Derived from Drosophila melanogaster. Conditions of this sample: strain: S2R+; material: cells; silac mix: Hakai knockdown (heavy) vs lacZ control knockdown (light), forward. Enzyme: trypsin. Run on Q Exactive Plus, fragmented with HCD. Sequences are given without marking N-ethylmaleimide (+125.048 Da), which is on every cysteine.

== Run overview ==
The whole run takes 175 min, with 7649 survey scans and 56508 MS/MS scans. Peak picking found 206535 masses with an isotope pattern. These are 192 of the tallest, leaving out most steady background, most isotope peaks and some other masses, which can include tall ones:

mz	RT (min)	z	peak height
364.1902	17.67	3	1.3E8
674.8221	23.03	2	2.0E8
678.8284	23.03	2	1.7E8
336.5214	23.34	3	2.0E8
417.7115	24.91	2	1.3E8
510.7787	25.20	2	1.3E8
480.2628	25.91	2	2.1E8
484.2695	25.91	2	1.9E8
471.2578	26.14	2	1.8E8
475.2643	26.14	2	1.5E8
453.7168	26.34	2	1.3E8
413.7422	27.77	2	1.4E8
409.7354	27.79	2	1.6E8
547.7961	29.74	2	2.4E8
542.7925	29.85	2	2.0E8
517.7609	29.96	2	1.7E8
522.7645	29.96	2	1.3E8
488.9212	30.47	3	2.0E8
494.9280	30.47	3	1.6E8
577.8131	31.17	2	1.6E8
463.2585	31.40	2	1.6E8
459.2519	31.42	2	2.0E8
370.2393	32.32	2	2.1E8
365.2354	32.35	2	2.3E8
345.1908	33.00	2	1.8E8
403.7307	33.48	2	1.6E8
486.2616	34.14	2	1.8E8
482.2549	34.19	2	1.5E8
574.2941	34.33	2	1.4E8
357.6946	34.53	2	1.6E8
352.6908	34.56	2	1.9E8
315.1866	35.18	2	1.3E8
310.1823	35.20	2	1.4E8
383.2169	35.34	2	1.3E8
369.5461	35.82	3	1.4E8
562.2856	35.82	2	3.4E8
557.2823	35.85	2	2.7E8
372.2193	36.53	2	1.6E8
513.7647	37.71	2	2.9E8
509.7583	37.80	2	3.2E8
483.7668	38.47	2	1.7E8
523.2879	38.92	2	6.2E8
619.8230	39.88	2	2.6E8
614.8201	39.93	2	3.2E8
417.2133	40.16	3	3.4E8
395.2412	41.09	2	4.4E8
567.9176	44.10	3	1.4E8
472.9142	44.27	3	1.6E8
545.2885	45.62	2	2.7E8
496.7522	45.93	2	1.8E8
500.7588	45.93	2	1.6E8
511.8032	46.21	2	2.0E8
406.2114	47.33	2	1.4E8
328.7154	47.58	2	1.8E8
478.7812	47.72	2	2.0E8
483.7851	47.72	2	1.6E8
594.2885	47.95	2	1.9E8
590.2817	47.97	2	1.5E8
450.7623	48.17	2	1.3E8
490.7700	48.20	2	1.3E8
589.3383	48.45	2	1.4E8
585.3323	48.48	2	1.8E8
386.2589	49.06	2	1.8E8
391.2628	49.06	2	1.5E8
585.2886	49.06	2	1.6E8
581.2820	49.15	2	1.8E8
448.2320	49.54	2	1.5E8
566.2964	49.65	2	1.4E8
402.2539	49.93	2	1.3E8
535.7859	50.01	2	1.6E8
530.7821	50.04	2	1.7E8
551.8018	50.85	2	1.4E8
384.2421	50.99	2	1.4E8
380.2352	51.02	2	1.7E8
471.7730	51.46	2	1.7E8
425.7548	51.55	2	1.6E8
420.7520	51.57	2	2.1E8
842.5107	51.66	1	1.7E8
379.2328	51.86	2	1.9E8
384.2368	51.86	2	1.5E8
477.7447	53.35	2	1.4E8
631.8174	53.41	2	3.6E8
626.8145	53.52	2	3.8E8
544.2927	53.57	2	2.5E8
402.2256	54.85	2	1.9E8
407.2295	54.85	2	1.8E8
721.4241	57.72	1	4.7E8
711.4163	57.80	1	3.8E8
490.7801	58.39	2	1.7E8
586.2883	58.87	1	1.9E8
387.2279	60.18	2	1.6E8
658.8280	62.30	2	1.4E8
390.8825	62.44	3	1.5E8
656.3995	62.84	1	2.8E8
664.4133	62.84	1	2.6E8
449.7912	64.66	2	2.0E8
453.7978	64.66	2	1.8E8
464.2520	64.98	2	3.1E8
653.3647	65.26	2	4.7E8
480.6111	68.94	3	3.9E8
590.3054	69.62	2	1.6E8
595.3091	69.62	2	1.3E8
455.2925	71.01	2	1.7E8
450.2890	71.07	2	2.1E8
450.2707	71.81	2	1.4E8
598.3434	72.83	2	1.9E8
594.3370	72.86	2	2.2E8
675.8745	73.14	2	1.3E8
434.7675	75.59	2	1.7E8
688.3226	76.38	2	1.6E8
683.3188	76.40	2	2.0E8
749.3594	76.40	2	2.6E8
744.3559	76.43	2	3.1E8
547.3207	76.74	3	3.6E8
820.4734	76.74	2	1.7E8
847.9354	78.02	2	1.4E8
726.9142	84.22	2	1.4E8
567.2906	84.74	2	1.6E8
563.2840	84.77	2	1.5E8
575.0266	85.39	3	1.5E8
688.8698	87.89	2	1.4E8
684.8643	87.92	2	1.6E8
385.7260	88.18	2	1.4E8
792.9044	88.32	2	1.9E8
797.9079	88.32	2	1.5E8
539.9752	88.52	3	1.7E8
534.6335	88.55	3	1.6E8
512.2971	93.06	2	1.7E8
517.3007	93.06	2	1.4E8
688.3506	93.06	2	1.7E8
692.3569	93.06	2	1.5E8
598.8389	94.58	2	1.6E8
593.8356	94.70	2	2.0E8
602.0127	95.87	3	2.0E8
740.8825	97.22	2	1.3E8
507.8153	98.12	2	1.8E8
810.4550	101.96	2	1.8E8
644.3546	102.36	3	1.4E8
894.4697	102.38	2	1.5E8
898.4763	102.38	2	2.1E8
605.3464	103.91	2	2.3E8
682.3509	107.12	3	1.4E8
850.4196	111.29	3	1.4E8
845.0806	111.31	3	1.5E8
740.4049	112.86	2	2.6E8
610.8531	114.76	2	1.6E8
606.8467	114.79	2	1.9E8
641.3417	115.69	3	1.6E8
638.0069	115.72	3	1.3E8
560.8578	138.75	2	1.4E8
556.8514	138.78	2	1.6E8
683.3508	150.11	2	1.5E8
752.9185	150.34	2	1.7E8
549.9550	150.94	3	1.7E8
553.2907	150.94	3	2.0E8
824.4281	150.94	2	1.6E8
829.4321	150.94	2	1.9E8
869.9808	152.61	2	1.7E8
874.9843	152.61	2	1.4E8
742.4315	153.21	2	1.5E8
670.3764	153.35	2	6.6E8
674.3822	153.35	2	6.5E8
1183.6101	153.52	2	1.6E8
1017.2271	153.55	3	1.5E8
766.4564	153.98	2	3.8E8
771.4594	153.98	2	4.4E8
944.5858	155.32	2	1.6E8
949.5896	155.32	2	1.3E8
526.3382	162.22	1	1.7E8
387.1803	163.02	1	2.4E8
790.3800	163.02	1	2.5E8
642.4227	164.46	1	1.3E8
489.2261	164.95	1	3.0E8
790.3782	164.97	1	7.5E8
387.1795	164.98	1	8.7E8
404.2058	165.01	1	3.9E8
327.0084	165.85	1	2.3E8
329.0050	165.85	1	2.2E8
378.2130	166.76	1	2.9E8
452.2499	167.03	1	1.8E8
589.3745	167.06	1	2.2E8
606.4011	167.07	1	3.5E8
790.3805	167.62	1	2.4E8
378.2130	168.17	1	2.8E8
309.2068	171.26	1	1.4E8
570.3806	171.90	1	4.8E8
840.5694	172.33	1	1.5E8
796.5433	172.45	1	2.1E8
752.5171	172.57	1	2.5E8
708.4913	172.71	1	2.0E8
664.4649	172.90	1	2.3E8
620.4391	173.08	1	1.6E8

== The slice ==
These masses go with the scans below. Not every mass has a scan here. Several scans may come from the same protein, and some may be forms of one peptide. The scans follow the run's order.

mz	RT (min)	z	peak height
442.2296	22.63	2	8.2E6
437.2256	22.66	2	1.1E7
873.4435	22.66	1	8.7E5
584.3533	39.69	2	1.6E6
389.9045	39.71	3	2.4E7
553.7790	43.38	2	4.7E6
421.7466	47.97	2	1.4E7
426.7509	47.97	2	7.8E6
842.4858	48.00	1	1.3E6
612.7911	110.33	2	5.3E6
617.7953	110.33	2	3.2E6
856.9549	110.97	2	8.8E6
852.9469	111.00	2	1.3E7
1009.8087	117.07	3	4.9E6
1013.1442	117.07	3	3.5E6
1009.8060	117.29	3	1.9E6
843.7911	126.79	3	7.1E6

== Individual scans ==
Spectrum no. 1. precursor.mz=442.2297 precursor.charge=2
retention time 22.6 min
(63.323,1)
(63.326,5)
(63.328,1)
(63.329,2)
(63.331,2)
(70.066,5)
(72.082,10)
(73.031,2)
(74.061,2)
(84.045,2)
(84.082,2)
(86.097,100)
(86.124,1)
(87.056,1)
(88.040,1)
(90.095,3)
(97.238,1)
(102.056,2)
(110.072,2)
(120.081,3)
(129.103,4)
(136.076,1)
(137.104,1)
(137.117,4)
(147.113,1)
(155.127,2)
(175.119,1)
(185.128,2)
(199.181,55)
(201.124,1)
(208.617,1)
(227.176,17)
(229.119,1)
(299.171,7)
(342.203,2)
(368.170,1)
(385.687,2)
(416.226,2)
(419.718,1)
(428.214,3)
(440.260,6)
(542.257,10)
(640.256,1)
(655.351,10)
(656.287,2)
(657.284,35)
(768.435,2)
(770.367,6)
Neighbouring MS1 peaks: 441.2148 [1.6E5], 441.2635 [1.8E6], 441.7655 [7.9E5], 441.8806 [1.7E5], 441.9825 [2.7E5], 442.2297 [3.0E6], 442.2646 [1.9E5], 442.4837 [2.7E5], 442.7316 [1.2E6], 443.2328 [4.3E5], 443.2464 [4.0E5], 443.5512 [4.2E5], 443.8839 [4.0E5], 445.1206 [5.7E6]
Ion assignments: {"86.097": "immonium L/I", "199.181": "a(2)", "657.284": "y(6)", "227.176": "b(2)", "542.257": "y(5)", "299.171": "y(3)", "770.367": "y(7)", "428.214": "y(4)", "102.056": "immonium E", "342.203": "b(3)", "185.128": "y(1)", "385.687": "y(7)++", "84.045": "immonium E-H2O", "640.256": "y(6)-NH3", "88.040": "immonium D", "229.119": "int(LD)", "87.056": "immonium N", "201.124": "int(LD-CO)"}
Plausible peptides:
  LLDNEGGR(+10) - 0.99

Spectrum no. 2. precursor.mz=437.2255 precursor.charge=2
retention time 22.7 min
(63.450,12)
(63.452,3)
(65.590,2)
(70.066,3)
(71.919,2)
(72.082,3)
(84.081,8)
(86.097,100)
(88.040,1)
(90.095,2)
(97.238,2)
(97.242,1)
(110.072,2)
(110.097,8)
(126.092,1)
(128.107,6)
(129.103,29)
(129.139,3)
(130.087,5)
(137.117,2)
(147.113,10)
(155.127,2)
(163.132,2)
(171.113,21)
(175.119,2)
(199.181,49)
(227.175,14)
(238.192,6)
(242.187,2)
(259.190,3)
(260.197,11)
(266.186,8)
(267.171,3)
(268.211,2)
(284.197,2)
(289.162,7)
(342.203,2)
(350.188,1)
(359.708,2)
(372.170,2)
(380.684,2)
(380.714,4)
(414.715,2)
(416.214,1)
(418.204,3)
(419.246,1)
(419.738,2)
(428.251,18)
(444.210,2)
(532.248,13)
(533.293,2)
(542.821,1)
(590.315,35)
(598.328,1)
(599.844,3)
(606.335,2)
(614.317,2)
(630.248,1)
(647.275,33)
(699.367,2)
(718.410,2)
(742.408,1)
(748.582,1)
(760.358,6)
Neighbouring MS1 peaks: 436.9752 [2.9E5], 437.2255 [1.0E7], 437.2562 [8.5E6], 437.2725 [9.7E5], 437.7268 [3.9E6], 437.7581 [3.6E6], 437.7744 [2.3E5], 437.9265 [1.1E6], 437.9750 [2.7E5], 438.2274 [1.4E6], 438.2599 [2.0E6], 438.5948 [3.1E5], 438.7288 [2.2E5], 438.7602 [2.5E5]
Relative to scan 1, the neutral mass is about 10.01 Da lighter. Recurring here: scan 1's b(2) and b(3). Moved by the same mass: that scan's y(1) to 175.119, y(3) to 289.162, y(4) to 418.204, y(5) to 532.248, y(6) to 647.275.
Ion assignments: {"86.097": "immonium L/I", "199.181": "a(2)", "647.275": "y(6)", "227.175": "b(2)", "532.248": "y(5)", "289.162": "y(3)", "760.358": "y(7)", "418.204": "y(4)", "342.203": "b(3)", "380.684": "y(7)++", "175.119": "y(1)", "372.170": "y(7)-NH3++", "88.040": "immonium D", "630.248": "y(6)-NH3"}
Plausible peptides:
  LLDNEGGR - 0.99

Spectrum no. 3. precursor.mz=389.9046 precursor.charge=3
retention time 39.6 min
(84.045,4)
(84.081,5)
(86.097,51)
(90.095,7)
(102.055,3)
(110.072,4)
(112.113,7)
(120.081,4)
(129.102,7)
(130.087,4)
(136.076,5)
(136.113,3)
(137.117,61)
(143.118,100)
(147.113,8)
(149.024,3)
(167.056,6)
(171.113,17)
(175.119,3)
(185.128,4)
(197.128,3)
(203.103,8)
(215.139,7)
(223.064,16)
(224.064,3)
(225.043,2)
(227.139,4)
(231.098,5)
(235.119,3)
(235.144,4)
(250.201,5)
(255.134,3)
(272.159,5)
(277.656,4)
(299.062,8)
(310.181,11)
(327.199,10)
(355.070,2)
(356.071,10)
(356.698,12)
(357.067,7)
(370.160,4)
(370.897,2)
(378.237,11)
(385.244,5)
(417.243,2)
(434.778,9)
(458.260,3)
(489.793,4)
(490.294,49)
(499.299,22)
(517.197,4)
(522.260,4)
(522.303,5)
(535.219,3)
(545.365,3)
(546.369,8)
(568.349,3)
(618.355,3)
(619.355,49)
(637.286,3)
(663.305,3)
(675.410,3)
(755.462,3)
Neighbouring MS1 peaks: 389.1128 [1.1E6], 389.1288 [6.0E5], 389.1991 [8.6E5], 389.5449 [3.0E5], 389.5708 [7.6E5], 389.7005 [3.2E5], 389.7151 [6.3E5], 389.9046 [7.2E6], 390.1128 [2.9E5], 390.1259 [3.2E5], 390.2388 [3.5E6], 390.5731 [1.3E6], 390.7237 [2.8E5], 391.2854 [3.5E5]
Ion assignments: {"143.118": "a(2)", "86.097": "immonium L/I", "490.294": "y(8)-H2O++", "619.355": "y(5)", "499.299": "y(8)++", "171.113": "b(2)", "310.181": "y(5)++", "378.237": "y(6)++", "434.778": "y(7)++", "385.244": "y(3)", "522.303": "y(4)", "272.159": "y(2)", "250.201": "int(LK(+8))", "185.128": "y(1)", "84.045": "immonium E-H2O", "110.072": "immonium H", "755.462": "y(6)", "102.055": "immonium E", "255.134": "y(2)-NH3", "235.119": "int(PH)", "370.897": "y(9)+++"}
Plausible peptides:
  GIELK(+8)PHISR(+10) - 0.99

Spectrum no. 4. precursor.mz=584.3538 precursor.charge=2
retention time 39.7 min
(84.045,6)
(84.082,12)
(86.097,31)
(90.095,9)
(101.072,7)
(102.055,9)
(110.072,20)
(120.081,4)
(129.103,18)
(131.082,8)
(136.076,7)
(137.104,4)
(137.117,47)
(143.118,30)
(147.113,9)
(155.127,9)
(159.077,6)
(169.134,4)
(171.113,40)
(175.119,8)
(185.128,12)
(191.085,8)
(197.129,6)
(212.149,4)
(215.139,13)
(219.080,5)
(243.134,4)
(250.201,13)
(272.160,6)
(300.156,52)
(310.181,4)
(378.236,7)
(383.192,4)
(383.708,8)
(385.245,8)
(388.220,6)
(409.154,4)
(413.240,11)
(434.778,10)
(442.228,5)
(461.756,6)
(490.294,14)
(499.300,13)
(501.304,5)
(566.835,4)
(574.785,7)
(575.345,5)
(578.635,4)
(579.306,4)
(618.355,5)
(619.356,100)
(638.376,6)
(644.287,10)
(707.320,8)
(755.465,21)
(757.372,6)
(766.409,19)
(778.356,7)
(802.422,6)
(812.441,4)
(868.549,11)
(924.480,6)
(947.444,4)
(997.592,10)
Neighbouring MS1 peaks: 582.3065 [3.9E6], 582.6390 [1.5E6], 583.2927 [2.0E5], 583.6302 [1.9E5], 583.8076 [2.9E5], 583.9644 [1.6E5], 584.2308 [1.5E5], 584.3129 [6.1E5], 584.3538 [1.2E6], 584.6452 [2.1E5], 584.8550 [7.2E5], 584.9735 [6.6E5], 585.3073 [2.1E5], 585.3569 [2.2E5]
Same neutral mass as scan 3, at another charge and at about the same time. Shared peaks include that scan's y(2), y(3), y(5), y(5)++, y(6), y(6)++, y(7)++ and y(8)++.
Ion assignments: {"619.356": "y(5)", "300.156": "b(3)", "171.113": "b(2)", "86.097": "immonium L/I", "143.118": "a(2)", "755.465": "y(6)", "110.072": "immonium H", "490.294": "y(8)-H2O++", "250.201": "int(LK(+8))", "215.139": "int(IE-CO)", "499.300": "y(8)++", "185.128": "y(1)", "868.549": "y(7)", "413.240": "b(4)", "997.592": "y(8)", "434.778": "y(7)++", "102.055": "immonium E", "385.245": "y(3)", "378.236": "y(6)++", "84.045": "immonium E-H2O", "272.160": "y(2)", "575.345": "parent-H2O++", "243.134": "int(IE)", "310.181": "y(5)++"}
Plausible peptides:
  GIELK(+8)PHISR(+10) - 0.99

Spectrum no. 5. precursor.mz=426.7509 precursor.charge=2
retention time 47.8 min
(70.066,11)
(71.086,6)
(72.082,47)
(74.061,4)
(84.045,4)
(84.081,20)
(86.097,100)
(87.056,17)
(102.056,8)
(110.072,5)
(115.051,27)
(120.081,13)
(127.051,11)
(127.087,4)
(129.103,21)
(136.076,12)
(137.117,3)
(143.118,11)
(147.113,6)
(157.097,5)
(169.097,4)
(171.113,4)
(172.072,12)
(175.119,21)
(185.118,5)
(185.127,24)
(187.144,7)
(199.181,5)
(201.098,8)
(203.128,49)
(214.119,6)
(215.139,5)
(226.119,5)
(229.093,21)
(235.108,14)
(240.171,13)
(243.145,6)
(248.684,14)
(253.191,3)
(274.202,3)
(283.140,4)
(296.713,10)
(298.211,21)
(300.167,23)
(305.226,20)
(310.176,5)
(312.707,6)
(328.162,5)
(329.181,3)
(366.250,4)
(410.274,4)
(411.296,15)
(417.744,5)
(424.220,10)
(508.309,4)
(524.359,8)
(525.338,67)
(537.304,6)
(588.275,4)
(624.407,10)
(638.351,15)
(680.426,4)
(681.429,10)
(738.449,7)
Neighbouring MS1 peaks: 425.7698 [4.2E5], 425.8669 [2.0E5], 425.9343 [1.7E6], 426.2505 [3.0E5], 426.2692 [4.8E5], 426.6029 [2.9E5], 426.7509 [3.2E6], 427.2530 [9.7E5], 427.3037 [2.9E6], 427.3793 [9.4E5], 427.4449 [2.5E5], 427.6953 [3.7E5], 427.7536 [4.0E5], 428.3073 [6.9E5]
Ion assignments: {"86.097": "immonium L/I", "525.338": "y(4)", "72.082": "immonium V", "115.051": "b(2)", "185.127": "y(1)", "300.167": "a(5)", "129.103": "int(GV-CO)", "298.211": "y(2)", "229.093": "b(4)", "87.056": "a(2)", "411.296": "y(3)", "172.072": "b(3)", "681.429": "y(6)", "624.407": "y(5)", "201.098": "a(4)", "738.449": "y(7)", "312.707": "y(5)++", "214.119": "int(VN)", "328.162": "b(5)", "157.097": "int(GV)", "417.744": "parent-H2O++", "508.309": "y(4)-NH3"}
Plausible peptides:
  GGGGVNLLR(+10) - 0.99

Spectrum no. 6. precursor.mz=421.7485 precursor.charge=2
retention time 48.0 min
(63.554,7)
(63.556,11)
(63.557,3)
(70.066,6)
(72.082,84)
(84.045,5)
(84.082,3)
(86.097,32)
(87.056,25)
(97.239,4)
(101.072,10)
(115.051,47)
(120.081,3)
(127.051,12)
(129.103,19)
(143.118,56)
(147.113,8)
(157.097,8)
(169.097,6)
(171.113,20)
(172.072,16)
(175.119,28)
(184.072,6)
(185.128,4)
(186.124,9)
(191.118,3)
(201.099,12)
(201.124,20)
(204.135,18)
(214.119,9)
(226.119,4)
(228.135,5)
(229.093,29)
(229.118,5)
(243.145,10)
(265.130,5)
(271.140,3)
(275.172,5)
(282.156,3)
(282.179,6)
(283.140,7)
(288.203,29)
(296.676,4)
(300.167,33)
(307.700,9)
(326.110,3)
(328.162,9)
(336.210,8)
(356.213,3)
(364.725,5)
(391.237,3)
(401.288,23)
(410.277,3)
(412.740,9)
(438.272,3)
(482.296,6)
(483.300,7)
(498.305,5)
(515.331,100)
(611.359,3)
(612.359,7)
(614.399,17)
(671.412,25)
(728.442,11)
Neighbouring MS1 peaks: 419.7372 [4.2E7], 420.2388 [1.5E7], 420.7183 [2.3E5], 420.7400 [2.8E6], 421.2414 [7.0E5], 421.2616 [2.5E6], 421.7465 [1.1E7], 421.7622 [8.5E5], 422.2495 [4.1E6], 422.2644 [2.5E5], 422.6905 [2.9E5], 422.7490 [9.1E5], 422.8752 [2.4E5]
Against scan 5, the neutral mass is about 10.00 Da lighter. Shared peaks include scan 5's b(2), b(3), b(4) and b(5). Shifted by that mass: scan 5's y(1) to 175.119, y(2) to 288.203, y(3) to 401.288, y(4) to 515.331, y(5) to 614.399.
Ion assignments: {"515.331": "y(4)", "72.082": "immonium V", "115.051": "b(2)", "300.167": "a(5)", "86.097": "immonium L/I", "229.093": "b(4)", "288.203": "y(2)", "175.119": "y(1)", "87.056": "a(2)", "401.288": "y(3)", "129.103": "int(GV-CO)", "614.399": "y(5)", "172.072": "b(3)", "201.099": "a(4)", "728.442": "y(7)", "307.700": "y(5)++", "328.162": "b(5)", "186.124": "int(VN-CO)", "214.119": "int(VN)", "412.740": "parent-H2O++", "157.097": "int(GV)", "336.210": "y(6)++", "228.135": "int(NL)", "364.725": "y(7)++", "498.305": "y(4)-NH3", "271.140": "int(GVN)", "356.213": "y(7)-NH3++"}
Plausible peptides:
  GGGGVNLLR - 0.99

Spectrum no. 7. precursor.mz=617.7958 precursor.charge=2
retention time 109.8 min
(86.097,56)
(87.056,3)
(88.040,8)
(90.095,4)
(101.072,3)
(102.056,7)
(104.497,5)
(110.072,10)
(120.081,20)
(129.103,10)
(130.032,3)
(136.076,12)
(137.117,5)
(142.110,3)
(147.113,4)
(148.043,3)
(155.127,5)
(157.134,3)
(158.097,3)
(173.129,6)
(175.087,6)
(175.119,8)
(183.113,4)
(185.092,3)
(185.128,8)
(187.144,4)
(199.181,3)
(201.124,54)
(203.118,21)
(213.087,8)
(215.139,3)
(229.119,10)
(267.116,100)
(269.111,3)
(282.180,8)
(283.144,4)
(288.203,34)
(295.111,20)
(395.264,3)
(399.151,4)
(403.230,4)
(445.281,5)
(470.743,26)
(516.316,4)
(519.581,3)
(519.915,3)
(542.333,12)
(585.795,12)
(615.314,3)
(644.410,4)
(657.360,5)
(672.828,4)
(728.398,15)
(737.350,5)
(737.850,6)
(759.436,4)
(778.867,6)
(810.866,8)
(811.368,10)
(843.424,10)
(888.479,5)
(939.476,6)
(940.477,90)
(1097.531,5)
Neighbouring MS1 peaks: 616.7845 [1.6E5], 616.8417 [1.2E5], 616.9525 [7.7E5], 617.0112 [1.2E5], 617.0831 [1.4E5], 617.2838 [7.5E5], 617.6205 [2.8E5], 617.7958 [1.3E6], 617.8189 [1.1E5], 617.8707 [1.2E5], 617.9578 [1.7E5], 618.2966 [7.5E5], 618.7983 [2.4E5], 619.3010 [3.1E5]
Ion assignments: {"267.116": "a(2)", "940.477": "y(8)", "86.097": "immonium L/I", "470.743": "y(8)++", "120.081": "immonium F", "295.111": "b(2)", "728.398": "y(6)", "542.333": "y(4)", "585.795": "parent-CH4SO++", "843.424": "y(7)", "88.040": "immonium D", "282.180": "y(2)", "213.087": "int(PD)", "185.128": "y(1)", "657.360": "y(5)", "399.151": "int(PDAD)", "185.092": "int(PD-CO)", "395.264": "y(3)"}
Plausible peptides:
  M(ox)FPDADFLPR(+10) - 0.99

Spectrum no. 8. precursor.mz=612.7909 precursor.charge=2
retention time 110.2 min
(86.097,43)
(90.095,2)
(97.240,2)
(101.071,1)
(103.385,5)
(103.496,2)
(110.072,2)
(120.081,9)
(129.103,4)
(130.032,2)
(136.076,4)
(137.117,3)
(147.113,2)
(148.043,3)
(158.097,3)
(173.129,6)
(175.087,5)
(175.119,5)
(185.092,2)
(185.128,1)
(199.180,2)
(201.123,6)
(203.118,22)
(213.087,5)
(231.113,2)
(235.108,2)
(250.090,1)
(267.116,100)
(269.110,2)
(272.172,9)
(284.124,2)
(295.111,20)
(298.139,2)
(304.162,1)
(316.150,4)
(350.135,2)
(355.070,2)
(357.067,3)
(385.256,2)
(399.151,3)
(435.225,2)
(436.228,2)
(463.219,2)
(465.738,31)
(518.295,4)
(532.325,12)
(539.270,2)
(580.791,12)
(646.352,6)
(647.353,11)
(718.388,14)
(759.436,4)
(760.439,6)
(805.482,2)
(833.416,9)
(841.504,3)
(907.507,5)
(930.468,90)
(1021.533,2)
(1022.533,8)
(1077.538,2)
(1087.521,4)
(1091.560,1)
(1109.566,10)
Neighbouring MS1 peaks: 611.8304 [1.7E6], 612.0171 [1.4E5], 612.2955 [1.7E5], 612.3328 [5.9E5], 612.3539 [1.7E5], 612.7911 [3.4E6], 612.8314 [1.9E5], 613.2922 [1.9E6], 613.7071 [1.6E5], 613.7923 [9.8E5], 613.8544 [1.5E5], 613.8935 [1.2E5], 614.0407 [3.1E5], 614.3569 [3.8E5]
Against scan 7, the neutral mass is about 10.01 Da lighter. Recurring here: that scan's b(2). Shifted by that mass: scan 7's y(1) to 175.119, y(2) to 272.172, y(3) to 385.256, y(4) to 532.325, y(5) to 647.353.
Ion assignments: {"267.116": "a(2)", "930.468": "y(8)", "86.097": "immonium L/I", "465.738": "y(8)++", "295.111": "b(2)", "718.388": "y(6)", "532.325": "y(4)", "580.791": "parent-CH4SO++", "647.353": "y(5)", "120.081": "immonium F", "833.416": "y(7)", "272.172": "y(2)", "213.087": "int(PD)", "175.119": "y(1)", "399.151": "int(PDAD)", "385.256": "y(3)", "231.113": "b(2)-CH4SO", "1077.538": "y(9)", "185.092": "int(PD-CO)", "539.270": "y(9)++", "284.124": "int(PDA)"}
Plausible peptides:
  M(ox)FPDADFLPR - 0.99

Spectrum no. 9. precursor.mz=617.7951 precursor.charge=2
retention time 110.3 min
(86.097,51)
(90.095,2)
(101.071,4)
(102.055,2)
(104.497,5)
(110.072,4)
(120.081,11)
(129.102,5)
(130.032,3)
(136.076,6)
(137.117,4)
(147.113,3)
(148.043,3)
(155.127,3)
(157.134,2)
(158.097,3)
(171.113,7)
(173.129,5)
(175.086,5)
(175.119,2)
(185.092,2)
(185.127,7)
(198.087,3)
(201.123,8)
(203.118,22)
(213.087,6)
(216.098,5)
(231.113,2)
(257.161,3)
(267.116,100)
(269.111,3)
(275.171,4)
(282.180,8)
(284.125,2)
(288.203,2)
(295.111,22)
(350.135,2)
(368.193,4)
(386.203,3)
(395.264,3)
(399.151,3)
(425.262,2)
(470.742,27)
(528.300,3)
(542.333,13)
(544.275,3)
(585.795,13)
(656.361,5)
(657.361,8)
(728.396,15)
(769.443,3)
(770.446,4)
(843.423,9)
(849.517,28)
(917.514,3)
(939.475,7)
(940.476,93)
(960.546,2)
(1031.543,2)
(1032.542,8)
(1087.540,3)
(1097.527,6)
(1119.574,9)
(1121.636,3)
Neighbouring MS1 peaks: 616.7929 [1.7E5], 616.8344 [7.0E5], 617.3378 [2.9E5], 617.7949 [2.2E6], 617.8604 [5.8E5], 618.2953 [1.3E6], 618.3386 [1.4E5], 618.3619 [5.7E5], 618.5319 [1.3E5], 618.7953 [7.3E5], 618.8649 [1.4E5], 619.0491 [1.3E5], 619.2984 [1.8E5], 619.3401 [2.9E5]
Same precursor as scan 7 and at about the same time. Recurring here: scan 7's y(2), y(3), y(4), y(5), y(6), y(7), y(8) and y(8)++.
Ion assignments: {"267.116": "a(2)", "940.476": "y(8)", "86.097": "immonium L/I", "470.742": "y(8)++", "295.111": "b(2)", "728.396": "y(6)", "542.333": "y(4)", "585.795": "parent-CH4SO++", "120.081": "immonium F", "843.423": "y(7)", "657.361": "y(5)", "282.180": "y(2)", "185.127": "y(1)", "213.087": "int(PD)", "399.151": "int(PDAD)", "395.264": "y(3)", "1087.540": "y(9)", "544.275": "y(9)++", "185.092": "int(PD-CO)", "284.125": "int(PDA)", "231.113": "b(2)-CH4SO"}
Plausible peptides:
  M(ox)FPDADFLPR(+10) - 0.99

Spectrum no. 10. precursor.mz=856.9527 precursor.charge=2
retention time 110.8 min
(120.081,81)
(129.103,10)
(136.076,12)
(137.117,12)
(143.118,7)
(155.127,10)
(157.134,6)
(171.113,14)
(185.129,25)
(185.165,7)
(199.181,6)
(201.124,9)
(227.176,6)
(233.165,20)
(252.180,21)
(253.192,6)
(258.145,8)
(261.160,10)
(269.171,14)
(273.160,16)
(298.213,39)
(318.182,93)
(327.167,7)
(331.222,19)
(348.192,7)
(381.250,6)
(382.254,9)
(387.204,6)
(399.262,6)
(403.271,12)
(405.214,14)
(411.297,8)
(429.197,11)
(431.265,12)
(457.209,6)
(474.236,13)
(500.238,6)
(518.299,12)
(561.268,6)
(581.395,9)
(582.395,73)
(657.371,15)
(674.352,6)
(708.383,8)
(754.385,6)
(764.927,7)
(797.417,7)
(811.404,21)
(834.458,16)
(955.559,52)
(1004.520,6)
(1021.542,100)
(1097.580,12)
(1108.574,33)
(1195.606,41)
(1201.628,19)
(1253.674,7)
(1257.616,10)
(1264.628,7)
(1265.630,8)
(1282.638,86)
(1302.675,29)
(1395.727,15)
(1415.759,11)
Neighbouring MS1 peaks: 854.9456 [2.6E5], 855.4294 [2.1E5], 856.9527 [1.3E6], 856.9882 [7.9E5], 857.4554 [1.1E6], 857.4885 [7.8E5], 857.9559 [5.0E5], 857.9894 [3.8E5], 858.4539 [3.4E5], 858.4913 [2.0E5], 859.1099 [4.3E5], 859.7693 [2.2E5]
Ion assignments: {"1021.542": "y(9)", "318.182": "b(3)", "1282.638": "y(12)", "120.081": "immonium F", "1195.606": "y(11)", "1108.574": "y(10)", "811.404": "y(7)", "233.165": "int(LF-CO)", "1395.727": "y(13)", "269.171": "y(2)", "171.113": "b(2)", "431.265": "b(4)", "137.117": "y(1)-H2O", "403.271": "a(4)", "518.299": "b(5)", "261.160": "int(LF)", "155.127": "y(1)", "201.124": "int(IS)", "382.254": "y(3)", "1265.630": "y(12)-H2O M+1", "348.192": "int(FIS)", "143.118": "a(2)", "1264.628": "y(12)-H2O", "754.385": "y(6)", "1004.520": "y(9)-NH3", "674.352": "b(7)-H2O"}
Plausible peptides:
  GLFISSSPLGNEELNK(+8) - 0.99

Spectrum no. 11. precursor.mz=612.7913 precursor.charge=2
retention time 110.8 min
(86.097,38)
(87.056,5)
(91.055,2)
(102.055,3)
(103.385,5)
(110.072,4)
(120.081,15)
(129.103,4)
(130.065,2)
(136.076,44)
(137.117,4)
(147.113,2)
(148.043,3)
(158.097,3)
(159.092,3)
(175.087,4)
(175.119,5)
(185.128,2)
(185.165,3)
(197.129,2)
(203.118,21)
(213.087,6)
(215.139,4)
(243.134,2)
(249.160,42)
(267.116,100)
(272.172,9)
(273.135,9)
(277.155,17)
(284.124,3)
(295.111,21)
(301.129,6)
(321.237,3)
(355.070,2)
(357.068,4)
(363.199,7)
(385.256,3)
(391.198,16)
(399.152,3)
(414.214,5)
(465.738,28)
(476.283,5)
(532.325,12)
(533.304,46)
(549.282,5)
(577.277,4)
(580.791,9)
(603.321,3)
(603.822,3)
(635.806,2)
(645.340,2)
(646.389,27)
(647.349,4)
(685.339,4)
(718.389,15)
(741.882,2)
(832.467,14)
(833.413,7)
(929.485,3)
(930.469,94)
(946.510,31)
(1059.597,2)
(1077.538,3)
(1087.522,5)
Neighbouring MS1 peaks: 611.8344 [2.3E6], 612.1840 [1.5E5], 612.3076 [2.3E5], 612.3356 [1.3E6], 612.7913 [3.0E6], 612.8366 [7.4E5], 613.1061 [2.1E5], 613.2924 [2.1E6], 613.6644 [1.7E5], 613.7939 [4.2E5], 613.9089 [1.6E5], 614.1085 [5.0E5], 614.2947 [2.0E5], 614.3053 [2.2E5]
Same precursor as scan 8. Recurring here: that scan's y(3), y(4), y(5), y(6), y(7), y(8), y(8)++ and y(9).
Ion assignments: {"267.116": "a(2)", "930.469": "y(8)", "86.097": "immonium L/I", "465.738": "y(8)++", "295.111": "b(2)", "718.389": "y(6)", "120.081": "immonium F", "532.325": "y(4)", "580.791": "parent-CH4SO++", "272.172": "y(2)", "833.413": "y(7)", "213.087": "int(PD)", "175.119": "y(1)", "647.349": "y(5)", "399.152": "int(PDAD)", "1077.538": "y(9)", "385.256": "y(3)", "284.124": "int(PDA)"}
Plausible peptides:
  M(ox)FPDADFLPR - 0.99
Apparently also in the isolation window: YLNWIGISTR/2 at m/z 611.83, with b(2) 277.155, y(3) 363.199, b(3) 391.198, y(4) 476.283, y(5) 533.304, b(4) 577.277, y(6) 646.389, y(7) 832.467, y(8) 946.510, y(9) 1059.597

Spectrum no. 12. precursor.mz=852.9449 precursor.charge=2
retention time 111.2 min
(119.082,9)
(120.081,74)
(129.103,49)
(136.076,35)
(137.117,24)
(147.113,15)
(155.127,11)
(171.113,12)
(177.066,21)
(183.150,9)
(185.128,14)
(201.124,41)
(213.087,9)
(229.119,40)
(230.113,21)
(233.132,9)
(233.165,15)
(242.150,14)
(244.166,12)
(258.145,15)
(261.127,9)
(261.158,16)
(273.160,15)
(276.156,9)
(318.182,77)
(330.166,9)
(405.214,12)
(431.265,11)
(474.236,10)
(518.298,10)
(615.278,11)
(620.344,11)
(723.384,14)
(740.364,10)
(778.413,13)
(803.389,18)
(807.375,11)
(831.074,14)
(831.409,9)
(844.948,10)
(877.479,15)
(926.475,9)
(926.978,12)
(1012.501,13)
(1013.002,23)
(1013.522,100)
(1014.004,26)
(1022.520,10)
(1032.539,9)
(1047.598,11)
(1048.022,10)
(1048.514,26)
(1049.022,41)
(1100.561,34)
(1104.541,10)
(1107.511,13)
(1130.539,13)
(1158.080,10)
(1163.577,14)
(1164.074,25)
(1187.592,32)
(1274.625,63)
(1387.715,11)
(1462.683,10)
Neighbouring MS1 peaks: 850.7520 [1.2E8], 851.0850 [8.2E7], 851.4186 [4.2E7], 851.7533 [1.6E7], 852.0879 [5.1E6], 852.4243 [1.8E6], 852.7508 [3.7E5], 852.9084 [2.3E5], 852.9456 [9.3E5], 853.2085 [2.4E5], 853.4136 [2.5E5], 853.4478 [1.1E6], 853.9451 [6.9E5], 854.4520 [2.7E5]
Compared with scan 10, the neutral mass is about 8.02 Da lighter. The peaks in common include that scan's b(2), b(3), b(4) and b(5). Shifted by that mass: that scan's y(1) to 147.113, y(2) to 261.158, y(7) to 803.389, y(9) to 1013.522, y(10) to 1100.561.
Ion assignments: {"1013.522": "y(9)", "318.182": "b(3)", "120.081": "immonium F", "1274.625": "y(12)", "129.103": "y(1)-H2O", "1100.561": "y(10)", "1187.592": "y(11)", "803.389": "y(7)", "261.158": "y(2)", "147.113": "y(1)", "171.113": "b(2)", "1387.715": "y(13)", "431.265": "b(4)", "518.298": "b(5)"}
Plausible peptides:
  GLFISSSPLGNEELNK - 0.99

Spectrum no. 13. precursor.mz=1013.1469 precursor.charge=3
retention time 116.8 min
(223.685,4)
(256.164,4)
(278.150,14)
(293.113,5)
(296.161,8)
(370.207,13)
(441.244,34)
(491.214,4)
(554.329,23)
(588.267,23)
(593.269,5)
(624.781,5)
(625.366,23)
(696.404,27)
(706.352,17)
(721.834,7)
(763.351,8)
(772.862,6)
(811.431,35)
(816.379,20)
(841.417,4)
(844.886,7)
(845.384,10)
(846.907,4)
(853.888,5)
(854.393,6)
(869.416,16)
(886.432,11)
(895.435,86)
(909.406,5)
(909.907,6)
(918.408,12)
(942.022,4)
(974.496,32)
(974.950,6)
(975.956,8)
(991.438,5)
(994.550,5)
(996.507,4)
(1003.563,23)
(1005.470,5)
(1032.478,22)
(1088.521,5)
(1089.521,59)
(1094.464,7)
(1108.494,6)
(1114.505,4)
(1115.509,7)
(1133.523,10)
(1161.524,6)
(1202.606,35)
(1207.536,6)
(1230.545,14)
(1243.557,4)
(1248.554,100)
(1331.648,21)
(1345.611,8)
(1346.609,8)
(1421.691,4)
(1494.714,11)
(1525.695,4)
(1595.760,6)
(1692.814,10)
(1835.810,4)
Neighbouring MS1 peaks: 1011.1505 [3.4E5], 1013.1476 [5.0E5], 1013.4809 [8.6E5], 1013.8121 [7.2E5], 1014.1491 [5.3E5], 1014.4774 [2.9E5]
Ion assignments: {"1248.554": "b(11)", "895.435": "y(16)++", "1089.521": "y(10)", "1202.606": "y(11)", "811.431": "y(8)", "441.244": "y(4)", "974.496": "y(9)", "696.404": "y(7)", "625.366": "y(6)", "554.329": "y(5)", "588.267": "int(PPTYE)", "1032.478": "b(9)", "1331.648": "y(12)", "706.352": "b(7)", "869.416": "b(8)", "1230.545": "b(11)-H2O", "278.150": "int(PPT-H2O)", "370.207": "y(3)", "918.408": "b(16)++", "1494.714": "y(13)", "886.432": "y(16)-H2O++", "845.384": "b(15)-H2O++ M+1", "1692.814": "y(15)", "1133.523": "b(10)", "1346.609": "b(12) M+1", "1345.611": "b(12)", "296.161": "int(PPT)", "763.351": "b(14)-H2O++", "1115.509": "b(10)-H2O", "844.886": "b(15)-H2O++", "721.834": "b(13)++", "974.950": "b(17)++", "909.907": "b(16)-H2O++ M+1", "854.393": "b(15)++ M+1", "1595.760": "y(14)", "593.269": "b(6)", "853.888": "b(15)++", "909.406": "b(16)-H2O++", "293.113": "int(YE)", "624.781": "b(11)++", "256.164": "y(2)", "1835.810": "b(16)", "846.907": "y(15)++", "491.214": "int(PTYE)", "1525.695": "b(14)-H2O", "841.417": "a(8)"}
Plausible peptides:
  SPAAEHIYYTDPPTYELDYDAAIANAR(+10) - 0.99

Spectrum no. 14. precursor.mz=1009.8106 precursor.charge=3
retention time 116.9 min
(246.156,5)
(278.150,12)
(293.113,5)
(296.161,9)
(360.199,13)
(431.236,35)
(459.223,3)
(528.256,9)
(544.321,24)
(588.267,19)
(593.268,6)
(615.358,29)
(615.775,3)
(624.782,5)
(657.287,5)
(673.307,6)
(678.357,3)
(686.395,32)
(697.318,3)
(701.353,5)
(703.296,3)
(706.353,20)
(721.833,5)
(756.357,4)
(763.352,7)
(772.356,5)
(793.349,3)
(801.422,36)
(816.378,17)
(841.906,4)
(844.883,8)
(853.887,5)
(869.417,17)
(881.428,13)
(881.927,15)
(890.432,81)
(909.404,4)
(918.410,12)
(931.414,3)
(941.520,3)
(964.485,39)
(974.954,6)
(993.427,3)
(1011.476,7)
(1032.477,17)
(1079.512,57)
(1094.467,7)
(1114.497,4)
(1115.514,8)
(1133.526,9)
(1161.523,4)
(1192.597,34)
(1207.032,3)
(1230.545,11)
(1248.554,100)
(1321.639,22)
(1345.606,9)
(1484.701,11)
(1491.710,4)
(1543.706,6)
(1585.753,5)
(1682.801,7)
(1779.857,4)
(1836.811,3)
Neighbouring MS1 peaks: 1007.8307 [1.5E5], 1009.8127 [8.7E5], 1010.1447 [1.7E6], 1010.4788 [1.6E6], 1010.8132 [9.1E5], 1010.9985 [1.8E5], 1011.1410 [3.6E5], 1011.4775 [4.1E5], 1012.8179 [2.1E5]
Compared with scan 13, the neutral mass is about 10.01 Da lighter. Shared peaks include that scan's b(10), b(11), b(11)++, b(12), b(13)++, b(15)++, b(16)++ and b(17)++. Moved by the same mass: that scan's y(2) to 246.156, y(3) to 360.199, y(4) to 431.236, y(5) to 544.321, y(6) to 615.358.
Ion assignments: {"1248.554": "b(11)", "890.432": "y(16)++", "1079.512": "y(10)", "964.485": "y(9)", "801.422": "y(8)", "431.236": "y(4)", "1192.597": "y(11)", "686.395": "y(7)", "615.358": "y(6)", "544.321": "y(5)", "1321.639": "y(12)", "706.353": "b(7)", "588.267": "int(PPTYE)", "869.417": "b(8)", "1032.477": "b(9)", "881.927": "y(16)-H2O++ M+1", "360.199": "y(3)", "881.428": "y(16)-H2O++", "278.150": "int(PPT-H2O)", "918.410": "b(16)++", "1230.545": "b(11)-H2O", "1484.701": "y(13)", "1133.526": "b(10)", "296.161": "int(PPT)", "1345.606": "b(12)", "844.883": "b(15)-H2O++", "1115.514": "b(10)-H2O", "1682.801": "y(15)", "763.352": "b(14)-H2O++", "593.268": "b(6)", "974.954": "b(17)++", "673.307": "b(12)++", "1543.706": "b(14)", "624.782": "b(11)++", "1585.753": "y(14)", "721.833": "b(13)++", "246.156": "y(2)", "293.113": "int(YE)", "701.353": "int(PPTYEL)", "853.887": "b(15)++", "772.356": "b(14)++", "1161.523": "y(20)++", "1779.857": "y(16)", "909.404": "b(16)-H2O++", "841.906": "y(15)++", "459.223": "int(PPTY)", "1207.032": "b(21)++", "615.775": "b(11)-H2O++", "678.357": "a(7)"}
Plausible peptides:
  SPAAEHIYYTDPPTYELDYDAAIANAR - 0.99

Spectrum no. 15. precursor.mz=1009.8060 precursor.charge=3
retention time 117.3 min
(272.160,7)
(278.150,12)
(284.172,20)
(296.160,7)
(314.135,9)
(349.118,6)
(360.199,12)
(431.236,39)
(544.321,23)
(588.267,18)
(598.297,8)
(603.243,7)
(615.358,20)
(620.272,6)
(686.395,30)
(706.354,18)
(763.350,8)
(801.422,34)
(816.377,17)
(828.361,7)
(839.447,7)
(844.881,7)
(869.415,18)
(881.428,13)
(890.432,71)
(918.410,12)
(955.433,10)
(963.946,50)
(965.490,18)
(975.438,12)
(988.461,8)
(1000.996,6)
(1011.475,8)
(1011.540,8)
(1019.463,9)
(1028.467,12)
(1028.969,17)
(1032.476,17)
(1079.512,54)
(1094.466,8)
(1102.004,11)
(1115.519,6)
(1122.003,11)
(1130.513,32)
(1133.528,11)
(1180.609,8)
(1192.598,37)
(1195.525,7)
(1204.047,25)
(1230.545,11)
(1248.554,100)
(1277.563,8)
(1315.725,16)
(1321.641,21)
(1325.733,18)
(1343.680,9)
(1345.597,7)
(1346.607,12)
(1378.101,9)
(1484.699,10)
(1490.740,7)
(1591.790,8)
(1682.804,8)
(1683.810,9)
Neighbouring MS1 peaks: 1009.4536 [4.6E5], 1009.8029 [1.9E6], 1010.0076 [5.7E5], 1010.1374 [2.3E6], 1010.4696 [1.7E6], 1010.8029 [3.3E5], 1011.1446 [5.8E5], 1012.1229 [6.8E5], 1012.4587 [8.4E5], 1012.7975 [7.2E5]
Same precursor as scan 14 and at about the same time. Shared peaks include scan 14's y(7), y(8), y(10), y(11), y(12), y(13), y(15) and y(16)++.
Ion assignments: {"1248.554": "b(11)", "890.432": "y(16)++", "1079.512": "y(10)", "431.236": "y(4)", "1192.598": "y(11)", "801.422": "y(8)", "686.395": "y(7)", "544.321": "y(5)", "1321.641": "y(12)", "615.358": "y(6)", "706.354": "b(7)", "588.267": "int(PPTYE)", "869.415": "b(8)", "1032.476": "b(9)", "881.428": "y(16)-H2O++", "918.410": "b(16)++", "360.199": "y(3)", "278.150": "int(PPT-H2O)", "1230.545": "b(11)-H2O", "1133.528": "b(10)", "1484.699": "y(13)", "1683.810": "y(15) M+1", "314.135": "int(TDP)", "1682.804": "y(15)", "763.350": "b(14)-H2O++", "296.160": "int(PPT)", "844.881": "b(15)-H2O++", "1345.597": "b(12)", "1115.519": "b(10)-H2O"}
Plausible peptides:
  SPAAEHIYYTDPPTYELDYDAAIANAR - 0.99

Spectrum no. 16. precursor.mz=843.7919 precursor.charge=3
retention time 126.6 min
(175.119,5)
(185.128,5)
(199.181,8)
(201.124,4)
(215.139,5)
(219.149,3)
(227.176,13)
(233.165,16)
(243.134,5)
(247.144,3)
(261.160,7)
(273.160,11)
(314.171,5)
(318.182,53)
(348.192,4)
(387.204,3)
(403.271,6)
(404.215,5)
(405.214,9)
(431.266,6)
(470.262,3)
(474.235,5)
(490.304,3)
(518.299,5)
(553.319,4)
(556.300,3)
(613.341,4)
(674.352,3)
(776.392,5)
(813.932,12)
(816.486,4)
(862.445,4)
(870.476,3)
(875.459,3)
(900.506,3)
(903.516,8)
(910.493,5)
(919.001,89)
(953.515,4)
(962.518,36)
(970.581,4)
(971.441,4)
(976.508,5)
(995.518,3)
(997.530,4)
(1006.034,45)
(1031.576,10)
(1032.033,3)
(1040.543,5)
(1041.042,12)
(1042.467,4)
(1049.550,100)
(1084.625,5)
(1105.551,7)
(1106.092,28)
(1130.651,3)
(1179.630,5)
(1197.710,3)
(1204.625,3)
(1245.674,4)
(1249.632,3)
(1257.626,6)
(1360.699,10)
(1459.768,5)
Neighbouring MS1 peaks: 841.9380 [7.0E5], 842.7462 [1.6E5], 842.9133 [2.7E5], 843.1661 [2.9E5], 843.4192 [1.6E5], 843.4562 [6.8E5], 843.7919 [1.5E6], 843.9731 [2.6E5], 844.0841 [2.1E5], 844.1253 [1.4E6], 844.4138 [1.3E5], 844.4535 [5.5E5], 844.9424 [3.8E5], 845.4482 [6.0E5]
Ion assignments: {"1049.550": "y(21)++", "919.001": "y(18)++", "318.182": "b(3)", "1006.034": "y(20)++", "962.518": "y(19)++", "1106.092": "y(22)++", "233.165": "int(LF-CO)", "227.176": "int(LL)", "813.932": "y(16)++", "1041.042": "y(21)-NH3++", "199.181": "int(LL-CO)", "261.160": "int(LF)", "403.271": "a(4)", "431.266": "b(4)", "518.299": "b(5)", "1040.543": "y(21)-H2O++", "243.134": "int(EL)", "910.493": "y(18)-NH3++", "215.139": "int(EL-CO)", "1084.625": "y(11)", "175.119": "y(1)", "1179.630": "y(23)++", "348.192": "int(FIS)", "201.124": "int(IS)", "970.581": "y(10)", "953.515": "y(19)-H2O++", "1197.710": "y(12)", "870.476": "y(17)++", "674.352": "b(7)-H2O", "490.304": "a(5)"}
Plausible peptides:
  GLFISSSPLGNEELNKGGGGVNLLR at M+1 - 0.99

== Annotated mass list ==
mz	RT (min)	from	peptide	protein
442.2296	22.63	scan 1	LLDNEGGR(+10)	Rep
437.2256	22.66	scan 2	LLDNEGGR	Rep
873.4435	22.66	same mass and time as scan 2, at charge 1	LLDNEGGR	Rep
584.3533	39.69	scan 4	GIELK(+8)PHISR(+10)	Rep
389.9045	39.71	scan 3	GIELK(+8)PHISR(+10)	Rep
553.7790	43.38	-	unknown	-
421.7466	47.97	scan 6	GGGGVNLLR	Rep
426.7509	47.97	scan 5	GGGGVNLLR(+10)	Rep
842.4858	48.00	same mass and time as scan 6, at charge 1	GGGGVNLLR	Rep
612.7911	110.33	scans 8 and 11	M(ox)FPDADFLPR	Rep
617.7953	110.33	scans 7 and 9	M(ox)FPDADFLPR(+10)	Rep
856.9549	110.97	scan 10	GLFISSSPLGNEELNK(+8)	Rep
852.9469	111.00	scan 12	GLFISSSPLGNEELNK	Rep
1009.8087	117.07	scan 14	SPAAEHIYYTDPPTYELDYDAAIANAR	Rep
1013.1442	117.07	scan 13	SPAAEHIYYTDPPTYELDYDAAIANAR(+10)	Rep
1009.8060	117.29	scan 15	SPAAEHIYYTDPPTYELDYDAAIANAR	Rep
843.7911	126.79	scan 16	GLFISSSPLGNEELNKGGGGVNLLR at M+1	Rep

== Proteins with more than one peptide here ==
- Scans 1, 2, 3, 4, 5, 6, 7, 8, 9, 10, 11, 12, 13, 14, 15 and 16: 7 peptides of Rab proteins geranylgeranyltransferase component A (Rep, Q9V8W3). These scans cover residues 318-360, 426-452 and 458-467 of its 511 residues.